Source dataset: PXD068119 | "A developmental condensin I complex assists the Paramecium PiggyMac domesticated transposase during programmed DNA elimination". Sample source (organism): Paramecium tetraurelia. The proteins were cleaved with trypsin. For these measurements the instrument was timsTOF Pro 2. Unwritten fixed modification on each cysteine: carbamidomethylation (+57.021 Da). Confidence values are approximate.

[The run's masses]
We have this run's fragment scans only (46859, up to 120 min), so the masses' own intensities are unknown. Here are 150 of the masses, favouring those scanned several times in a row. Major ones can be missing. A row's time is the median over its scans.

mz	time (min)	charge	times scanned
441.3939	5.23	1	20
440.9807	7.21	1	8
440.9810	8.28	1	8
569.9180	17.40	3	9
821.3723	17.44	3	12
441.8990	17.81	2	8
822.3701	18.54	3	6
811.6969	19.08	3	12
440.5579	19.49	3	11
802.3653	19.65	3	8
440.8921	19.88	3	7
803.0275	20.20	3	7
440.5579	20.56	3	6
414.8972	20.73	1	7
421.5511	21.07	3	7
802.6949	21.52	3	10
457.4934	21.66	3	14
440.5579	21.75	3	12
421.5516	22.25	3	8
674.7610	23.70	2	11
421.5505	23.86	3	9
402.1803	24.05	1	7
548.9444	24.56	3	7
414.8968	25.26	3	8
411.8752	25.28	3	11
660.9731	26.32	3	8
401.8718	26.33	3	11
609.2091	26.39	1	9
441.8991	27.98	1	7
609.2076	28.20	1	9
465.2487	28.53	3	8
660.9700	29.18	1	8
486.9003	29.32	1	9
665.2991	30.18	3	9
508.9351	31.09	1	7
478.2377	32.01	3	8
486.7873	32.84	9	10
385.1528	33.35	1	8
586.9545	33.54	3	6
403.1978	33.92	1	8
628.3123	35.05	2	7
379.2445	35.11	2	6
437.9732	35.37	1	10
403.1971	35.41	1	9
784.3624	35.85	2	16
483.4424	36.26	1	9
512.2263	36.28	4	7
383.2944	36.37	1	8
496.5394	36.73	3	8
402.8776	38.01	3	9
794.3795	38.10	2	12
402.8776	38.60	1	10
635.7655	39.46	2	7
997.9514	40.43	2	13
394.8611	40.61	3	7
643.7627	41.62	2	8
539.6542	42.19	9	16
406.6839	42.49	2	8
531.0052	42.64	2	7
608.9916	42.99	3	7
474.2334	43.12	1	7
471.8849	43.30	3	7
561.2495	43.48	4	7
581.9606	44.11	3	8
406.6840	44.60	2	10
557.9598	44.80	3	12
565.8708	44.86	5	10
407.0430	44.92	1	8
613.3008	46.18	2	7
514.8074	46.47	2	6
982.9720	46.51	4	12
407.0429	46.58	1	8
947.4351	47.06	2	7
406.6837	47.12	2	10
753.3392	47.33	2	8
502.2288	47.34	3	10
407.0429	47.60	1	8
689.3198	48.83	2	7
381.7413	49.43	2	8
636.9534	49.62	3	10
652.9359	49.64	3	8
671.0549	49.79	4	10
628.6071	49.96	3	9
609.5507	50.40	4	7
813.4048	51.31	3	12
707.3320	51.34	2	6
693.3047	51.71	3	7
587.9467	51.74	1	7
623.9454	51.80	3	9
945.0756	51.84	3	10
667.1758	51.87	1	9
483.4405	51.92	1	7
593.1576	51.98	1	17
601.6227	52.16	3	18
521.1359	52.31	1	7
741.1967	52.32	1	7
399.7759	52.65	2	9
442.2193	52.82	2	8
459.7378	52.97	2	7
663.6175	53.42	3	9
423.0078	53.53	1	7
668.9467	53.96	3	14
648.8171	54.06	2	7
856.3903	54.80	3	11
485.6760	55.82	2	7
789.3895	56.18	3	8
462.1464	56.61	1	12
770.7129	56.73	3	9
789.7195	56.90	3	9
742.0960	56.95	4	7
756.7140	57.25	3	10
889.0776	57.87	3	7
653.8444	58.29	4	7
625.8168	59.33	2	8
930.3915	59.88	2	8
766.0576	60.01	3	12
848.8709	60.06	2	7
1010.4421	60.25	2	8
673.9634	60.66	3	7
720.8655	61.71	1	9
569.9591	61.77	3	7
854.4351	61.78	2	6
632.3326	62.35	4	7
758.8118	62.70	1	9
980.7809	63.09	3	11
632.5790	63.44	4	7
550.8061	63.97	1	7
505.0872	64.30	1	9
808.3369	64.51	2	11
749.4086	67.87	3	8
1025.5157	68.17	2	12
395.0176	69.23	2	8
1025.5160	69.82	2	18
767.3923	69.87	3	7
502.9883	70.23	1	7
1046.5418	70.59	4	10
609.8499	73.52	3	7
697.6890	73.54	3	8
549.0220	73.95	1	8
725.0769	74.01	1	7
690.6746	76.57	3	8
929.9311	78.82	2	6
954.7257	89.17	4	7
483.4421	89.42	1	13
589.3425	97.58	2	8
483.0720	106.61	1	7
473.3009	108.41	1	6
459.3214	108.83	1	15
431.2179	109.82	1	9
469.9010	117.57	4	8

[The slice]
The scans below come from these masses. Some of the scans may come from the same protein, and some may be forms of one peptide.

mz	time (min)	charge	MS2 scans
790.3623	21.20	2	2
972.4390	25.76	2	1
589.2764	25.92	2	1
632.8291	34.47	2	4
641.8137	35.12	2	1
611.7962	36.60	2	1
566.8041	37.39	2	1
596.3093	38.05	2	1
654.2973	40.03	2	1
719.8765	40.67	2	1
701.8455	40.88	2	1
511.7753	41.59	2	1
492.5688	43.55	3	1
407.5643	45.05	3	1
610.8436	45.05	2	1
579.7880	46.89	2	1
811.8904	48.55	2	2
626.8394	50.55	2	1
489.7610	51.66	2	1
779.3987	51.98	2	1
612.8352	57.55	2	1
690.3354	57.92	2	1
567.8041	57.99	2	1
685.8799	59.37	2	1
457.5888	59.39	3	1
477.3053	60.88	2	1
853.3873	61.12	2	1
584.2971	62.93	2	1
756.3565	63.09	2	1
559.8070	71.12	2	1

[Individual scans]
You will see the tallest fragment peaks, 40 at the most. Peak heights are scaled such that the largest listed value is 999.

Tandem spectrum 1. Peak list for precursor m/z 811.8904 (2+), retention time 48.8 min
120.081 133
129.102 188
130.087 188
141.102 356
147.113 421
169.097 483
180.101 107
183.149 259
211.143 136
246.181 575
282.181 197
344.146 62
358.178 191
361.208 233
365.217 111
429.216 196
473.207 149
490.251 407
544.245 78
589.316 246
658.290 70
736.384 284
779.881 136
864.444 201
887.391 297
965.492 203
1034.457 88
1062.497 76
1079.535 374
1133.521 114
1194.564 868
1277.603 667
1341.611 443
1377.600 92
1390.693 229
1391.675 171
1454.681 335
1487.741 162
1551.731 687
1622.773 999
Matched peaks: [(147.11, "y1 +K"), (246.18, "y2 +V"), (361.21, "y3 +D"), (490.25, "y4 +E"), (589.32, "y5 +V"), (736.38, "y6 +F"), (864.44, "y7 +Q"), (965.49, "y8 +T"), (1079.54, "y9 +N"), (1194.56, "y10 +D"), (1341.61, "y11 +M(ox)"), (1454.68, "y12 +L"), (1551.73, "y13 +P"), (169.10, "b2 +AP"), (282.18, "b3 +L"), (429.22, "b4 +M(ox)"), (544.25, "b5 +D"), (658.29, "b6 +N"), (887.39, "b8 +TQ"), (1034.46, "b9 +F"), (1133.52, "b10 +V"), (1377.60, "b12 +ED"), (129.10, "y1-18"), (130.09, "y1-17"), (1277.60, "y11-64"), (1487.74, "y13-64"), (365.22, "b4-64"), (141.10, "a2"), (1622.77, "precursor"), (183.15, "int PL-28"), (211.14, "int PL"), (344.15, "int VED"), (358.18, "int PLM(ox)"), (473.21, "int PLM(ox)D"), (120.08, "immonium F")]
Putative peptide: APLM(ox)DNTQFVEDVK (99%)

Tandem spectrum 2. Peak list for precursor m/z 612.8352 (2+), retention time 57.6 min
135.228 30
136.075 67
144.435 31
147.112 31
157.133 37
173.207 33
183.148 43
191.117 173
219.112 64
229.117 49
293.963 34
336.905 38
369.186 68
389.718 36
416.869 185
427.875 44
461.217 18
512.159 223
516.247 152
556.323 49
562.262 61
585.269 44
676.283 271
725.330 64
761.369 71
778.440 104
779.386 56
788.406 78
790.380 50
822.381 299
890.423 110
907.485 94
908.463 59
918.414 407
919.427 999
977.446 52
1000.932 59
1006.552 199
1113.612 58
Matched peaks: [(147.11, "y1 +K"), (778.44, "y7"), (907.49, "y8 +E"), (1006.55, "y9 +V"), (219.11, "b2 +AF"), (191.12, "a2")]
Putative peptide: AFVEAQLATFK (75%)

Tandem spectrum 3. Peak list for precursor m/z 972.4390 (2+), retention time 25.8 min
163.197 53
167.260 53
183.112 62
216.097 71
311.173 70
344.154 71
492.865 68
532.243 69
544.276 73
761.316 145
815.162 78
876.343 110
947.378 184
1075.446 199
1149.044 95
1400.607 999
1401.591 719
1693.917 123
Matched peaks: [(532.24, "y5"), (761.32, "y7 +ND"), (876.34, "y8 +D"), (947.38, "y9 +A"), (1075.45, "y10 +Q"), (1400.61, "y13 +PDI"), (544.28, "b5"), (183.11, "b2-18"), (311.17, "b3-18"), (216.10, "int NT"), (344.15, "int TQN")]
Putative peptide: VTQNTPDIQADNDNAGDR (90%)

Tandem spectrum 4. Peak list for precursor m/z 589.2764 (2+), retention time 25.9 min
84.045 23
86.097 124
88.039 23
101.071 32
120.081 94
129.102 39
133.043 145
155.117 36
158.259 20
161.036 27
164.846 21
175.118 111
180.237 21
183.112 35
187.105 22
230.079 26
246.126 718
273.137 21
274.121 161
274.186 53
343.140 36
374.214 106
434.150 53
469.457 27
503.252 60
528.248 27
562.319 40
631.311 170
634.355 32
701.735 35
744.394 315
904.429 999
Matched peaks: [(175.12, "y1 +R"), (374.21, "y3 +AQ"), (503.25, "y4 +E"), (631.31, "y5 +Q"), (744.39, "y6 +L"), (904.43, "y7 +C"), (274.12, "b2 +CI"), (434.15, "b3 +C"), (133.04, "a1"), (246.13, "a2"), (84.05, "immonium E-18"), (86.10, "immonium L/I"), (101.07, "immonium Q")]
Putative peptide: CICLQEAQR (99%)

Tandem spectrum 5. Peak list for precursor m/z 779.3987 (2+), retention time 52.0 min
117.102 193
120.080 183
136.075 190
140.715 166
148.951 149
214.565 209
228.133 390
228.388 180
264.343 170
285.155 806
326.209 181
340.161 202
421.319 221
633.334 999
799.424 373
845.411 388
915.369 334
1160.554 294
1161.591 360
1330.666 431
Matched peaks: [(633.33, "y5"), (845.41, "y7 +PD"), (1160.55, "y10 +DVT"), (1330.67, "y12 +GI"), (228.13, "b2 +VQ"), (285.16, "b3 +G"), (340.16, "int PQN"), (120.08, "immonium F")]
Putative peptide: VQGIDVTPDPQNFK (90%)

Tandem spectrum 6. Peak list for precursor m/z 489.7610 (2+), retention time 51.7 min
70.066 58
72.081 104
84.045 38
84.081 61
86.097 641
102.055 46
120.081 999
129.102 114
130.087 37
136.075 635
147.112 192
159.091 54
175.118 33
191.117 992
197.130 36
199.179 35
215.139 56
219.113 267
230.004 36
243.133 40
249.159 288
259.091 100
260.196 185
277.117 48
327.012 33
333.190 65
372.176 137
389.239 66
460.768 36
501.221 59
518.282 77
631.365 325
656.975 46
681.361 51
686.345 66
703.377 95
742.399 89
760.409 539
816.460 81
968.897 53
Matched peaks: [(147.11, "y1 +K"), (260.20, "y2 +L"), (389.24, "y3 +E"), (518.28, "y4 +E"), (631.37, "y5 +L"), (760.41, "y6 +E"), (219.11, "b2 +AF"), (129.10, "y1-18"), (130.09, "y1-17"), (742.40, "y6-18"), (191.12, "a2"), (215.14, "int EL-28"), (243.13, "int EL"), (259.09, "int EE"), (277.12, "int FE"), (372.18, "int ELE"), (501.22, "int ELEE"), (84.05, "immonium E-18"), (84.08, "immonium K-17"), (86.10, "immonium L/I"), (102.06, "immonium E"), (120.08, "immonium F")]
Putative peptide: AFELEELK (50%); else AFEIEELK (50%)

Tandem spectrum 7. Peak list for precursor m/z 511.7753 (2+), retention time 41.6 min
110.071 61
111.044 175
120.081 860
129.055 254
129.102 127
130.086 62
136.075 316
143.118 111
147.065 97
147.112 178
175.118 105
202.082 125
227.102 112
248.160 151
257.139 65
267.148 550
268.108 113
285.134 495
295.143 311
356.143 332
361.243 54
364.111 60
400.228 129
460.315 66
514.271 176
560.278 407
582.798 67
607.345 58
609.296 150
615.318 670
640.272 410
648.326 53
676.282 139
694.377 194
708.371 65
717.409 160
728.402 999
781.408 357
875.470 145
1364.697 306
Matched peaks: [(175.12, "y1 +R"), (400.23, "y3 +PQ"), (514.27, "y4 +N"), (615.32, "y5 +T"), (728.40, "y6 +I"), (875.47, "y7 +F"), (295.14, "b2 +FF"), (267.15, "a2"), (120.08, "immonium F")]
Putative peptide: FFITNPQR (99%)
Apparently also in the isolation window: FHPEEISSM(ox)VLTK (3+, m/z 511.93): y1 147.11, y2 248.16, b2 285.13, y3 361.24, y5 607.35, b5 640.27, y6 694.38, y7 781.41

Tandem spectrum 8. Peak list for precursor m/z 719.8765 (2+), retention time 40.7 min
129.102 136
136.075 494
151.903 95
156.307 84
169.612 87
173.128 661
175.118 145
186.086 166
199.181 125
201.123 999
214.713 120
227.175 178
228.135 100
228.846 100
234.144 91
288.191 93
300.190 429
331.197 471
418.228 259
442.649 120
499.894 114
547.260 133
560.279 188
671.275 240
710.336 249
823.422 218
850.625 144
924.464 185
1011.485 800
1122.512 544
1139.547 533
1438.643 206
Matched peaks: [(234.14, "y2 +SK"), (331.20, "y3 +P"), (418.23, "y4 +S"), (710.34, "y6 +YE"), (823.42, "y7 +I"), (924.46, "y8 +T"), (1011.49, "y9 +S"), (1139.55, "y10 +Q"), (201.12, "b2 +SL"), (300.19, "b3 +V"), (129.10, "y1-18"), (1122.51, "y10-17"), (173.13, "a2"), (228.14, "int VQ"), (136.08, "immonium Y")]
Putative peptide: SLVQSTIYESPSK (99%)

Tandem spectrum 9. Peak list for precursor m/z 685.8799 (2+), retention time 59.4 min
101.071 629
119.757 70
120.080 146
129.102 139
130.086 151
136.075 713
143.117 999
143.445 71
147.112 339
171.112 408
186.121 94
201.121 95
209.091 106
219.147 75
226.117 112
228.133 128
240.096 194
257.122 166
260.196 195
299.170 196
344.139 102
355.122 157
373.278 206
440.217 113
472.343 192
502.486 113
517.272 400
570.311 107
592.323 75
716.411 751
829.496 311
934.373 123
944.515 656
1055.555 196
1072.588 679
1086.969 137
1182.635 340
Matched peaks: [(147.11, "y1 +K"), (260.20, "y2 +I"), (373.28, "y3 +I"), (472.34, "y4 +V"), (716.41, "y6 +ED"), (829.50, "y7 +I"), (944.52, "y8 +D"), (1072.59, "y9 +Q"), (171.11, "b2 +AV"), (299.17, "b3 +Q"), (129.10, "y1-18"), (130.09, "y1-17"), (1055.56, "y9-17"), (1182.64, "y10-18"), (592.32, "y10-17(2+)"), (143.12, "a2"), (228.13, "int VQ"), (257.12, "int QQ"), (101.07, "immonium Q")]
Putative peptide: AVQQDIEDVIIK (99%)

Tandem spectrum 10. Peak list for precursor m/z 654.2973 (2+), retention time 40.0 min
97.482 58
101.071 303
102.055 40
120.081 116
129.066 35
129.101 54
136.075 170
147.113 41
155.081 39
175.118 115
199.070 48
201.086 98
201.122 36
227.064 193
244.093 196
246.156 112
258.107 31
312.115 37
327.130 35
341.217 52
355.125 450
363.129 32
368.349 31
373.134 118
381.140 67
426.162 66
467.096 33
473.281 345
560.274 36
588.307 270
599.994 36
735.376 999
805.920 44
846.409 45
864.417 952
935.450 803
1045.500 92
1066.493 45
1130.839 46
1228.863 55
Matched peaks: [(175.12, "y1 +R"), (246.16, "y2 +A"), (473.28, "y4 +NL"), (588.31, "y5 +D"), (735.38, "y6 +F"), (864.42, "y7 +E"), (935.45, "y8 +A"), (373.13, "b3 +EDQ"), (846.41, "y7-18"), (1045.50, "y9-18"), (227.06, "b2-18"), (355.13, "b3-18"), (426.16, "b4-18"), (102.06, "a1"), (201.09, "int AE"), (244.09, "int DQ"), (101.07, "immonium Q"), (120.08, "immonium F")]
Putative peptide: EDQAEFDNLAR (99%)

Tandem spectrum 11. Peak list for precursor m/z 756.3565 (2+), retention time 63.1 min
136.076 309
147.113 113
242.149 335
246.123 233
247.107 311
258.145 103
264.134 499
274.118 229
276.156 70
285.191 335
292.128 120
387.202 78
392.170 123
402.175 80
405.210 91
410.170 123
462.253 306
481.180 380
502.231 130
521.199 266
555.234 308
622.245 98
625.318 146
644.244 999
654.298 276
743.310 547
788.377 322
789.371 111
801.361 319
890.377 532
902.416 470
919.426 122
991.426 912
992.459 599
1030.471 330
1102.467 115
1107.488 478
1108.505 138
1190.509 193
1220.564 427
Matched peaks: [(147.11, "y1 +K"), (276.16, "y2 +E"), (462.25, "y4 +SV"), (625.32, "y5 +Y"), (788.38, "y6 +Y"), (992.46, "y8 +GF"), (1107.49, "y9 +D"), (1220.56, "y10 +L"), (292.13, "b2 +QY"), (405.21, "b3 +L"), (258.15, "y2-18"), (274.12, "b2-18"), (387.20, "b3-18"), (502.23, "b4-18"), (264.13, "a2"), (136.08, "immonium Y")]
Putative peptide: QYLDGFYYSVEK (99%)

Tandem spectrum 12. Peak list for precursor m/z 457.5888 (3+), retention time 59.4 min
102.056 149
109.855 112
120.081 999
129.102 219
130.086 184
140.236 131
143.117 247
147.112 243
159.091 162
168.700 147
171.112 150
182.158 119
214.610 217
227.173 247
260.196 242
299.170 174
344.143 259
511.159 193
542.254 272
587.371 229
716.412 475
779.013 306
The same neutral mass as scan 9, in a different charge state and at about the same time. Shared peaks include scan 9's b2, b3, y1, y2 and y6.
Matched peaks: [(147.11, "y1 +K"), (260.20, "y2 +I"), (587.37, "y5 +DVI"), (716.41, "y6 +E"), (171.11, "b2 +AV"), (299.17, "b3 +Q"), (542.25, "b5 +QD"), (129.10, "y1-18"), (130.09, "y1-17"), (143.12, "a2"), (227.17, "int II"), (344.14, "int EDV"), (102.06, "immonium E")]
Putative peptide: AVQQDIEDVIIK (99%)

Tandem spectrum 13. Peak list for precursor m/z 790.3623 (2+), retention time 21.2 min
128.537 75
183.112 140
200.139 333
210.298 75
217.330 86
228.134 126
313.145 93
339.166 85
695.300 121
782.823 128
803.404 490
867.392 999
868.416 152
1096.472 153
Matched peaks: [(867.39, "y7"), (1096.47, "y9 +ND"), (228.13, "b2 +QV"), (803.40, "y7-64"), (339.17, "b3-17"), (695.30, "b6-18"), (200.14, "a2")]
Putative peptide: QVQQNDPSQM(ox)FNK (90%)

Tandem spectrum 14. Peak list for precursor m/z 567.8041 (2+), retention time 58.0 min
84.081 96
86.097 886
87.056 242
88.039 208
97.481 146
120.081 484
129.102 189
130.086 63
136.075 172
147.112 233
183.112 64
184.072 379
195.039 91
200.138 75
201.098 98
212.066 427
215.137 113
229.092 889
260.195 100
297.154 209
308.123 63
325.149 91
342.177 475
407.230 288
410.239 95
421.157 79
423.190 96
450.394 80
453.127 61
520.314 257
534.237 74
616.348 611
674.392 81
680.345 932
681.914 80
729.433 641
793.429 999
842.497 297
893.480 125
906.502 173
Matched peaks: [(147.11, "y1 +K"), (260.20, "y2 +L"), (407.23, "y3 +M(ox)"), (520.31, "y4 +L"), (680.35, "y5 +C"), (793.43, "y6 +L"), (906.50, "y7 +L"), (229.09, "b2 +NN"), (342.18, "b3 +L"), (129.10, "y1-18"), (130.09, "y1-17"), (616.35, "y5-64"), (729.43, "y6-64"), (212.07, "b2-17"), (325.15, "b3-17"), (87.06, "a1"), (201.10, "a2"), (421.16, "int CLM(ox)"), (534.24, "int LCLM(ox)"), (84.08, "immonium K-17"), (86.10, "immonium L/I")]
Putative peptide: NNLLCLM(ox)LK (99%)

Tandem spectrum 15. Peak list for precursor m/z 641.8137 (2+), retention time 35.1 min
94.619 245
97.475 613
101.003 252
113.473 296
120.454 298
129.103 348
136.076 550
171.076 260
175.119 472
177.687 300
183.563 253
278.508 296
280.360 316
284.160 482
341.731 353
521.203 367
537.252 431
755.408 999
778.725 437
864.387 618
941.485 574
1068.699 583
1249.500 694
Matched peaks: none made
Putative peptide: unassigned

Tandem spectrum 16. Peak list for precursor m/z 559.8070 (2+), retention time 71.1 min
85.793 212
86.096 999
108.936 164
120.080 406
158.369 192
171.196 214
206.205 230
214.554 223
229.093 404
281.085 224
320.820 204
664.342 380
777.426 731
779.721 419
Compared with scan 14, the neutral mass is about 15.99 Da lighter. Shared peaks include that scan's b2. Moved by the same mass: that scan's y5 to 664.34, y6 to 777.43.
Matched peaks: [(664.34, "y5"), (777.43, "y6 +L"), (229.09, "b2 +NN"), (86.10, "immonium L/I")]
Putative peptide: NNLLCLMLK (90%)

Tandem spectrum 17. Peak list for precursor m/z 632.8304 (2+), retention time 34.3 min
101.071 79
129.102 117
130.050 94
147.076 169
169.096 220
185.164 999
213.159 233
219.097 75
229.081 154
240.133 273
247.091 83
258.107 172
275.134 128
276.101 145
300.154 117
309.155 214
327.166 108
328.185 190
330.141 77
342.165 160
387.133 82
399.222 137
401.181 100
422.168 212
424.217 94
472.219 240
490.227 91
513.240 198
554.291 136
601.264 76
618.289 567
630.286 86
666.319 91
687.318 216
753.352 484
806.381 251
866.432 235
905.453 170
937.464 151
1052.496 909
Matched peaks: [(424.22, "y3 +YNK"), (666.32, "y5 +NQ"), (753.35, "y6 +S"), (866.43, "y7 +L"), (937.46, "y8 +A"), (1052.50, "y9 +D"), (213.16, "b2 +VI"), (328.19, "b3 +D"), (399.22, "b4 +A"), (129.10, "y1-18"), (185.16, "a2"), (300.15, "int IDA"), (330.14, "int SNQ"), (101.07, "immonium Q")]
Putative peptide: VIDALSNQYNK (99%)

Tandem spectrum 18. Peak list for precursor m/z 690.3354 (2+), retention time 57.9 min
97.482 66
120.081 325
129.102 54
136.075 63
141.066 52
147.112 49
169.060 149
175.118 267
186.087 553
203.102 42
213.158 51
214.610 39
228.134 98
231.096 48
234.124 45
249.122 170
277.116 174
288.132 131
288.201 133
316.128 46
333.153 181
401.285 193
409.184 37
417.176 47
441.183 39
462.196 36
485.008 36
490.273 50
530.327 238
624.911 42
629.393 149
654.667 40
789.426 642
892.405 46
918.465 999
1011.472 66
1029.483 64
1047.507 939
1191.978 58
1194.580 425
Matched peaks: [(175.12, "y1 +R"), (288.20, "y2 +I"), (401.29, "y3 +L"), (530.33, "y4 +E"), (629.39, "y5 +V"), (789.43, "y6 +C"), (918.47, "y7 +E"), (1047.51, "y8 +E"), (1194.58, "y9 +F"), (186.09, "b2 +AN"), (333.15, "b3 +F"), (462.20, "b4 +E"), (169.06, "b2-17"), (316.13, "b3-17"), (249.12, "int FE-28"), (277.12, "int FE"), (120.08, "immonium F")]
Putative peptide: ANFEECVELIR (99%)

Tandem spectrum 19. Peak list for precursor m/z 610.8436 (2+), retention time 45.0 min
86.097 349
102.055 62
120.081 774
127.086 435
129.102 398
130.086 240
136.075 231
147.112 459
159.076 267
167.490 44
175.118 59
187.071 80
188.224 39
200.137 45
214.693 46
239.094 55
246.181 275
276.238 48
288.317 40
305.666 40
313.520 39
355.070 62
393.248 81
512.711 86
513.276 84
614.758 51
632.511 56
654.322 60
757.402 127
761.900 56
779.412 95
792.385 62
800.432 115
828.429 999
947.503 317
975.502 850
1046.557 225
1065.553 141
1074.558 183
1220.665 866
Matched peaks: [(147.11, "y1 +K"), (246.18, "y2 +V"), (393.25, "y3 +F"), (513.28, "b4"), (305.67, "b5(2+) +P"), (757.40, "b6 +F"), (828.43, "b7 +A"), (975.50, "b8 +F"), (1074.56, "b9 +V"), (129.10, "y1-18"), (130.09, "y1-17"), (1046.56, "y9-18"), (947.50, "a8"), (102.06, "immonium E"), (120.08, "immonium F")]
Putative peptide: RQEVPFAFVK (99%)

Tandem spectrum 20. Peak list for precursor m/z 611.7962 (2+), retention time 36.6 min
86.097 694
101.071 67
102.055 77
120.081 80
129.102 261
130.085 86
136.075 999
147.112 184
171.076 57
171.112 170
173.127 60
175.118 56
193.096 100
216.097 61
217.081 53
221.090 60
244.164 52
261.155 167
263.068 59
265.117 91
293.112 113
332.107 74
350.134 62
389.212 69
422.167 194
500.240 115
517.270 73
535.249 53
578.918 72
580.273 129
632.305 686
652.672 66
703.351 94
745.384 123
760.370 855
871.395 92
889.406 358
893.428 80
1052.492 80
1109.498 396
Matched peaks: [(147.11, "y1 +K"), (261.16, "y2 +N"), (389.21, "y3 +Q"), (517.27, "y4 +Q"), (703.35, "y5 +W"), (760.37, "y6 +G"), (889.41, "y7 +E"), (1109.50, "y9 +GY"), (171.11, "b2 +LG"), (129.10, "y1-18"), (130.09, "y1-17"), (500.24, "y4-17"), (871.40, "y7-18"), (193.10, "int GY-28"), (221.09, "int GY"), (265.12, "int YE-28"), (293.11, "int YE"), (350.13, "int GYE"), (86.10, "immonium L/I"), (101.07, "immonium Q"), (102.06, "immonium E"), (136.08, "immonium Y")]
Putative peptide: LGYEGWQQNK (99%)

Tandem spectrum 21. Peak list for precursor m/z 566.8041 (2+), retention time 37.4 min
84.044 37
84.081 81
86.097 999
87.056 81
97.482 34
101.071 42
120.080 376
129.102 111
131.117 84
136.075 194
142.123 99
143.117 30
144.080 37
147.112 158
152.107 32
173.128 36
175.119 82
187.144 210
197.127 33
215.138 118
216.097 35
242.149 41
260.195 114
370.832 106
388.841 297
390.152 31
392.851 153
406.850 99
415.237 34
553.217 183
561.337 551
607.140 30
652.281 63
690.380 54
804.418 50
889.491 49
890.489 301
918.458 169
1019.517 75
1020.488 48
Matched peaks: [(147.11, "y1 +K"), (260.20, "y2 +L"), (561.34, "y5 +PGF"), (690.38, "y6 +E"), (804.42, "y7 +N"), (918.46, "y8 +N"), (1019.52, "y9 +T"), (215.14, "b2 +LT"), (129.10, "y1-18"), (197.13, "b2-18"), (652.28, "b6-17"), (187.14, "a2"), (216.10, "int TN"), (84.04, "immonium E-18"), (84.08, "immonium K-17"), (86.10, "immonium L/I"), (87.06, "immonium N"), (120.08, "immonium F")]
Putative peptide: LTNNEPGFLK (99%)

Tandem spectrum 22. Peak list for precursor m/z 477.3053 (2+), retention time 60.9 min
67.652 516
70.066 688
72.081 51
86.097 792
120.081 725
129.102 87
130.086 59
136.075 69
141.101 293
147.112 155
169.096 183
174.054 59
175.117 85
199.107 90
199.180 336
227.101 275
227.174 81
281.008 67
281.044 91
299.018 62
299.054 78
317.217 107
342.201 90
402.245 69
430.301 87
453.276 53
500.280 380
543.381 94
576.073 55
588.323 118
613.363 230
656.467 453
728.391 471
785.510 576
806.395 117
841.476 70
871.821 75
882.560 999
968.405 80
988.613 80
Matched peaks: [(147.11, "y1 +K"), (317.22, "y3 +GL"), (430.30, "y4 +L"), (543.38, "y5 +L"), (656.47, "y6 +L"), (785.51, "y7 +E"), (882.56, "y8 +P"), (169.10, "b2 +AP"), (129.10, "y1-18"), (130.09, "y1-17"), (141.10, "a2"), (199.11, "int PE-28"), (227.10, "int PE"), (70.07, "immonium P"), (86.10, "immonium L/I")]
Putative peptide: APELLLGLK (99%)
Apparently also in the isolation window: LLDLPLDR (2+, m/z 477.78): y1 175.12, b2 227.17, b3 342.20, y4 500.28, y5 613.36, y6 728.39, y7 841.48

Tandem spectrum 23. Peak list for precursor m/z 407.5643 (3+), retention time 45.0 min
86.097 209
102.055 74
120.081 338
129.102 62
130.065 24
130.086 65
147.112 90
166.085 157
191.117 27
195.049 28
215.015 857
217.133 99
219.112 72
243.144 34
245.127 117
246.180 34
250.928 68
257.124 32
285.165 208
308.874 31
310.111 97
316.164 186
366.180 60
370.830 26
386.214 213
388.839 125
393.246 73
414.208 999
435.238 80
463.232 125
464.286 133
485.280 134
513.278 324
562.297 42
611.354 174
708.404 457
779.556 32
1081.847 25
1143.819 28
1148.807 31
The same neutral mass as scan 19, at another charge and at about the same time. Shared peaks include scan 19's b4, y1, y2 and y3.
Matched peaks: [(147.11, "y1 +K"), (246.18, "y2 +V"), (393.25, "y3 +F"), (464.29, "y4 +A"), (611.35, "y5 +F"), (708.40, "y6 +P"), (285.17, "b2 +RQ"), (414.21, "b3 +E"), (513.28, "b4 +V"), (129.10, "y1-18"), (130.09, "y1-17"), (386.21, "a3"), (485.28, "a4"), (191.12, "int FA-28"), (217.13, "int PF-28"), (219.11, "int FA"), (245.13, "int PF"), (316.16, "int PFA"), (366.18, "int FAF"), (463.23, "int PFAF"), (562.30, "int PFAFV"), (102.06, "immonium E"), (120.08, "immonium F")]
Putative peptide: RQEVPFAFVK (99%)

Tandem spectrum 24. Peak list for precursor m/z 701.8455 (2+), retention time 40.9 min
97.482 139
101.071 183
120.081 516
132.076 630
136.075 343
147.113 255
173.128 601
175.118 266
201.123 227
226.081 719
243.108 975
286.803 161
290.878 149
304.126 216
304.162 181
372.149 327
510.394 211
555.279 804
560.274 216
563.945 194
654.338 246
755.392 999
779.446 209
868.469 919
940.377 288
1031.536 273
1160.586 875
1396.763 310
Matched peaks: [(147.11, "y1 +K"), (555.28, "y5"), (654.34, "y6 +V"), (755.39, "y7 +T"), (868.47, "y8 +L"), (1031.54, "y9 +Y"), (1160.59, "y10 +E"), (243.11, "b2 +NQ"), (372.15, "b3 +E"), (226.08, "b2-17"), (173.13, "int TV-28"), (201.12, "int TV"), (101.07, "immonium Q"), (136.08, "immonium Y")]
Putative peptide: NQEYLTVYSASK (99%)

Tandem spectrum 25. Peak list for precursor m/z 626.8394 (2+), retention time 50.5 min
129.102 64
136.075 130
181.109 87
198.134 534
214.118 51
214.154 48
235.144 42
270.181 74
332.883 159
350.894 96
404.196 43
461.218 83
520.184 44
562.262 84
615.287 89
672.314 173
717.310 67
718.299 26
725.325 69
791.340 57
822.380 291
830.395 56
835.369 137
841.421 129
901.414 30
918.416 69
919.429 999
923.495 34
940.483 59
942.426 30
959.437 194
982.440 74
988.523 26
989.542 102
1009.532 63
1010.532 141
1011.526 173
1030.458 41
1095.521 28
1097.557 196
Matched peaks: [(841.42, "y7"), (940.48, "y8 +V"), (1011.53, "y9 +A"), (129.10, "y1-18"), (214.15, "a2"), (136.08, "immonium Y")]
Putative peptide: QIAVGYVNFNK (90%)

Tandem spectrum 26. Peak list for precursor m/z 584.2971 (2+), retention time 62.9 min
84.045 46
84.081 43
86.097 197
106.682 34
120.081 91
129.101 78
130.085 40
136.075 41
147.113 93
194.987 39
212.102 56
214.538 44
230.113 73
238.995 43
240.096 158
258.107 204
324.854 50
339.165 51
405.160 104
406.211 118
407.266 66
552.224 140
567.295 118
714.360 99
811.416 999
Matched peaks: [(147.11, "y1 +K"), (407.27, "y3 +FI"), (567.30, "y4 +C"), (714.36, "y5 +F"), (811.42, "y6 +P"), (406.21, "y6(2+)"), (258.11, "b2 +QE"), (129.10, "y1-18"), (130.09, "y1-17"), (240.10, "b2-18"), (339.17, "b3-18"), (230.11, "a2"), (405.16, "int PFC"), (552.22, "int PFCF"), (84.05, "immonium E-18"), (84.08, "immonium K-17"), (86.10, "immonium L/I"), (120.08, "immonium F")]
Putative peptide: QEVPFCFIK (99%)

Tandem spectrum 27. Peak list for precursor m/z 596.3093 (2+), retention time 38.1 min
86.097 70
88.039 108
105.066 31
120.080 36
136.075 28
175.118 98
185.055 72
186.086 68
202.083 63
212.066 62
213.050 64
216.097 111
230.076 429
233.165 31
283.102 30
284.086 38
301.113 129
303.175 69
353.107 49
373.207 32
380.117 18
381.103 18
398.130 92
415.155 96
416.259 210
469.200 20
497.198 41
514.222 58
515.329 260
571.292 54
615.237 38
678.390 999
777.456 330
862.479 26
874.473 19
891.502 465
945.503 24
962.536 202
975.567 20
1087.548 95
Matched peaks: [(175.12, "y1 +R"), (303.18, "y2 +Q"), (416.26, "y3 +I"), (515.33, "y4 +V"), (678.39, "y5 +Y"), (777.46, "y6 +V"), (891.50, "y7 +N"), (962.54, "y8 +A"), (230.08, "b2 +DN"), (301.11, "b3 +A"), (415.16, "b4 +N"), (514.22, "b5 +V"), (874.47, "y7-17"), (945.50, "y8-17"), (212.07, "b2-18"), (213.05, "b2-17"), (283.10, "b3-18"), (284.09, "b3-17"), (398.13, "b4-17"), (497.20, "b5-17"), (88.04, "a1"), (202.08, "a2"), (186.09, "int NA"), (86.10, "immonium L/I"), (136.08, "immonium Y")]
Putative peptide: DNANVYVIQR (99%)

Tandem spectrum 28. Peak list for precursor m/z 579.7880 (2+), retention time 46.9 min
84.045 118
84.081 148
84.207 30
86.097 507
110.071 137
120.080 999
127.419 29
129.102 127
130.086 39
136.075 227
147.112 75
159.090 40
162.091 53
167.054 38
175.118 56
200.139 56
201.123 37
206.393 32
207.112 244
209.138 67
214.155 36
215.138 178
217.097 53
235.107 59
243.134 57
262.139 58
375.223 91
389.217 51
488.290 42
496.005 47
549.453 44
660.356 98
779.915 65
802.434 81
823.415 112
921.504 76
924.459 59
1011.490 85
Matched peaks: [(147.11, "y1 +K"), (262.14, "y2 +D"), (375.22, "y3 +L"), (660.36, "y6 +DAV"), (823.42, "y7 +Y"), (924.46, "y8 +T"), (1011.49, "y9 +S"), (235.11, "b2 +FS"), (129.10, "y1-18"), (130.09, "y1-17"), (217.10, "b2-18"), (207.11, "a2"), (84.08, "immonium K-17"), (86.10, "immonium L/I"), (120.08, "immonium F"), (136.08, "immonium Y")]
Putative peptide: FSTYDAVLDK (99%)

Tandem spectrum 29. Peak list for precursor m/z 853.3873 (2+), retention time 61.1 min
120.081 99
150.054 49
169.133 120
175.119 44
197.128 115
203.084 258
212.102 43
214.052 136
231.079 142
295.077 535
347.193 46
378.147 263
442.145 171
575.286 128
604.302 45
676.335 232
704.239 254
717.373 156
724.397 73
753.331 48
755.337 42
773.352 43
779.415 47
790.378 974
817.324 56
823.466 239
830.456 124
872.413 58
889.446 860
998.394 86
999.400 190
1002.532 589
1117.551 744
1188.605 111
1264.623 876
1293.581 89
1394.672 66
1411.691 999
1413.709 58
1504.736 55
Matched peaks: [(175.12, "y1 +R"), (575.29, "y5"), (676.34, "y6 +T"), (790.38, "y7 +N"), (889.45, "y8 +V"), (1002.53, "y9 +L"), (1117.55, "y10 +D"), (1264.62, "y11 +F"), (1411.69, "y12 +F"), (295.08, "b2 +M(ox)M(ox)"), (442.15, "b3 +F"), (704.24, "b5 +FD"), (817.32, "b6 +L"), (773.35, "y7-17"), (872.41, "y8-17"), (1394.67, "y12-17"), (231.08, "b2-64"), (378.15, "b3-64"), (120.08, "immonium F")]
Putative peptide: M(ox)M(ox)FFDLVNTSNQAR (99%)

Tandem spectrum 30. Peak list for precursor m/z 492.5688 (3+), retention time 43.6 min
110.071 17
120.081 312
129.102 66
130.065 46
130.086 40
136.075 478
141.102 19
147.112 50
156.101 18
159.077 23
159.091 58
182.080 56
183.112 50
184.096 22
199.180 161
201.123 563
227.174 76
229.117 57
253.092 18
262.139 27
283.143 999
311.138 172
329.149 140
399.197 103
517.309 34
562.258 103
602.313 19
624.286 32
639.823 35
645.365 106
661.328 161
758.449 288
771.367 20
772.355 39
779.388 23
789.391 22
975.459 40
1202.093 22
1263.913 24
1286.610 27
Matched peaks: [(147.11, "y1 +K"), (262.14, "y2 +D"), (399.20, "y3 +H"), (562.26, "y4 +Y"), (661.33, "y5 +V"), (789.39, "y6 +Q"), (975.46, "y7 +W"), (624.29, "y10(2+) +TGN"), (229.12, "b2 +DL"), (129.10, "y1-18"), (130.09, "y1-17"), (772.36, "y6-17"), (201.12, "a2"), (110.07, "immonium H"), (136.08, "immonium Y"), (159.09, "immonium W")]
Putative peptide: DLTGNWQVYHDK (99%)

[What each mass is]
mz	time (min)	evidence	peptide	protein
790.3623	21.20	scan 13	QVQQNDPSQM(ox)FNK	Uncharacterized protein (A0BDY7)
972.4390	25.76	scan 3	VTQNTPDIQADNDNAGDR	Uncharacterized protein (A0DVY8)
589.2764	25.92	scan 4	CICLQEAQR	Uncharacterized protein (A0BDY7)
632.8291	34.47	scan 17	VIDALSNQYNK	Uncharacterized protein (A0BDY7)
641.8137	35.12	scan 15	unlabelled	-
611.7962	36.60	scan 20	LGYEGWQQNK	Uncharacterized protein (A0BDY7)
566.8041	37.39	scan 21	LTNNEPGFLK	Uncharacterized protein (A0DVY8)
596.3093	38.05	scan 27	DNANVYVIQR	Uncharacterized protein (A0BDY7)
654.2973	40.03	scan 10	EDQAEFDNLAR	60S ribosomal protein L7a (A0CRF1)
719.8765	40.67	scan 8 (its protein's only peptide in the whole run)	SLVQSTIYESPSK	EF-hand domain-containing protein (A0CF07) (rests on one peptide)
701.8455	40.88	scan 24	NQEYLTVYSASK	Uncharacterized protein (A0BRV4)
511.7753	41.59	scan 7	FFITNPQR	a variant or close relative of Uncharacterized protein (A0DVY8)
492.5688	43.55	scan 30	DLTGNWQVYHDK	a variant or close relative of Uncharacterized protein (A0BDY7)
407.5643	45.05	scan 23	RQEVPFAFVK	60S ribosomal protein L7a (A0CRF1)
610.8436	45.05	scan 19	RQEVPFAFVK	60S ribosomal protein L7a (A0CRF1)
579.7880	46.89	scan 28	FSTYDAVLDK	Uncharacterized protein (A0DVY8)
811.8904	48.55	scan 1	APLM(ox)DNTQFVEDVK	Uncharacterized protein (A0BDY7)
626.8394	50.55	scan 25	QIAVGYVNFNK	Uncharacterized protein (A0DVY8)
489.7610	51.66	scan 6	AFELEELK (I or L uncertain)	60S ribosomal protein L7a (A0CRF1)
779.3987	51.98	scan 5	VQGIDVTPDPQNFK	UBC core domain-containing protein (A0DY60)
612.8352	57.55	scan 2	AFVEAQLATFK (uncertain)	GSPATT00022700001, if the peptide is right
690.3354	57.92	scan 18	ANFEECVELIR	Uncharacterized protein (A0BDY7)
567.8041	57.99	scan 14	NNLLCLM(ox)LK	Uncharacterized protein (A0BDY7)
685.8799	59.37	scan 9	AVQQDIEDVIIK	Uncharacterized protein (A0BDY7)
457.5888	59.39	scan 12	AVQQDIEDVIIK	Uncharacterized protein (A0BDY7)
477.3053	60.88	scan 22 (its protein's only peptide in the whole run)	APELLLGLK	Chromosome undetermined scaffold_124, whole genome shotgun sequence (Q3SEB7) (rests on one peptide)
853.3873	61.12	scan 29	M(ox)M(ox)FFDLVNTSNQAR	Uncharacterized protein (A0BDY7)
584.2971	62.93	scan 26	QEVPFCFIK	a variant or close relative of 60S ribosomal protein L7a (A0CRF1)
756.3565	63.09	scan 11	QYLDGFYYSVEK	Uncharacterized protein (A0BDY7)
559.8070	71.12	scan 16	NNLLCLMLK	Uncharacterized protein (A0BDY7)

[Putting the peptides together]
- Scans 1, 4, 9, 11, 12, 13, 14, 16, 17, 18, 20, 27, 29 and 30: 12 peptides of Uncharacterized protein (GSPATT00027785001, A0BDY7) or of its close relatives.
- Scans 3, 7, 21, 25 and 28: 5 peptides of Uncharacterized protein (GSPATT00020858001, A0DVY8) or of its close relatives.
- Scans 6, 10, 19, 23 and 26: 4 peptides of 60S ribosomal protein L7a (GSPATT00009683001, A0CRF1) or of its close relatives.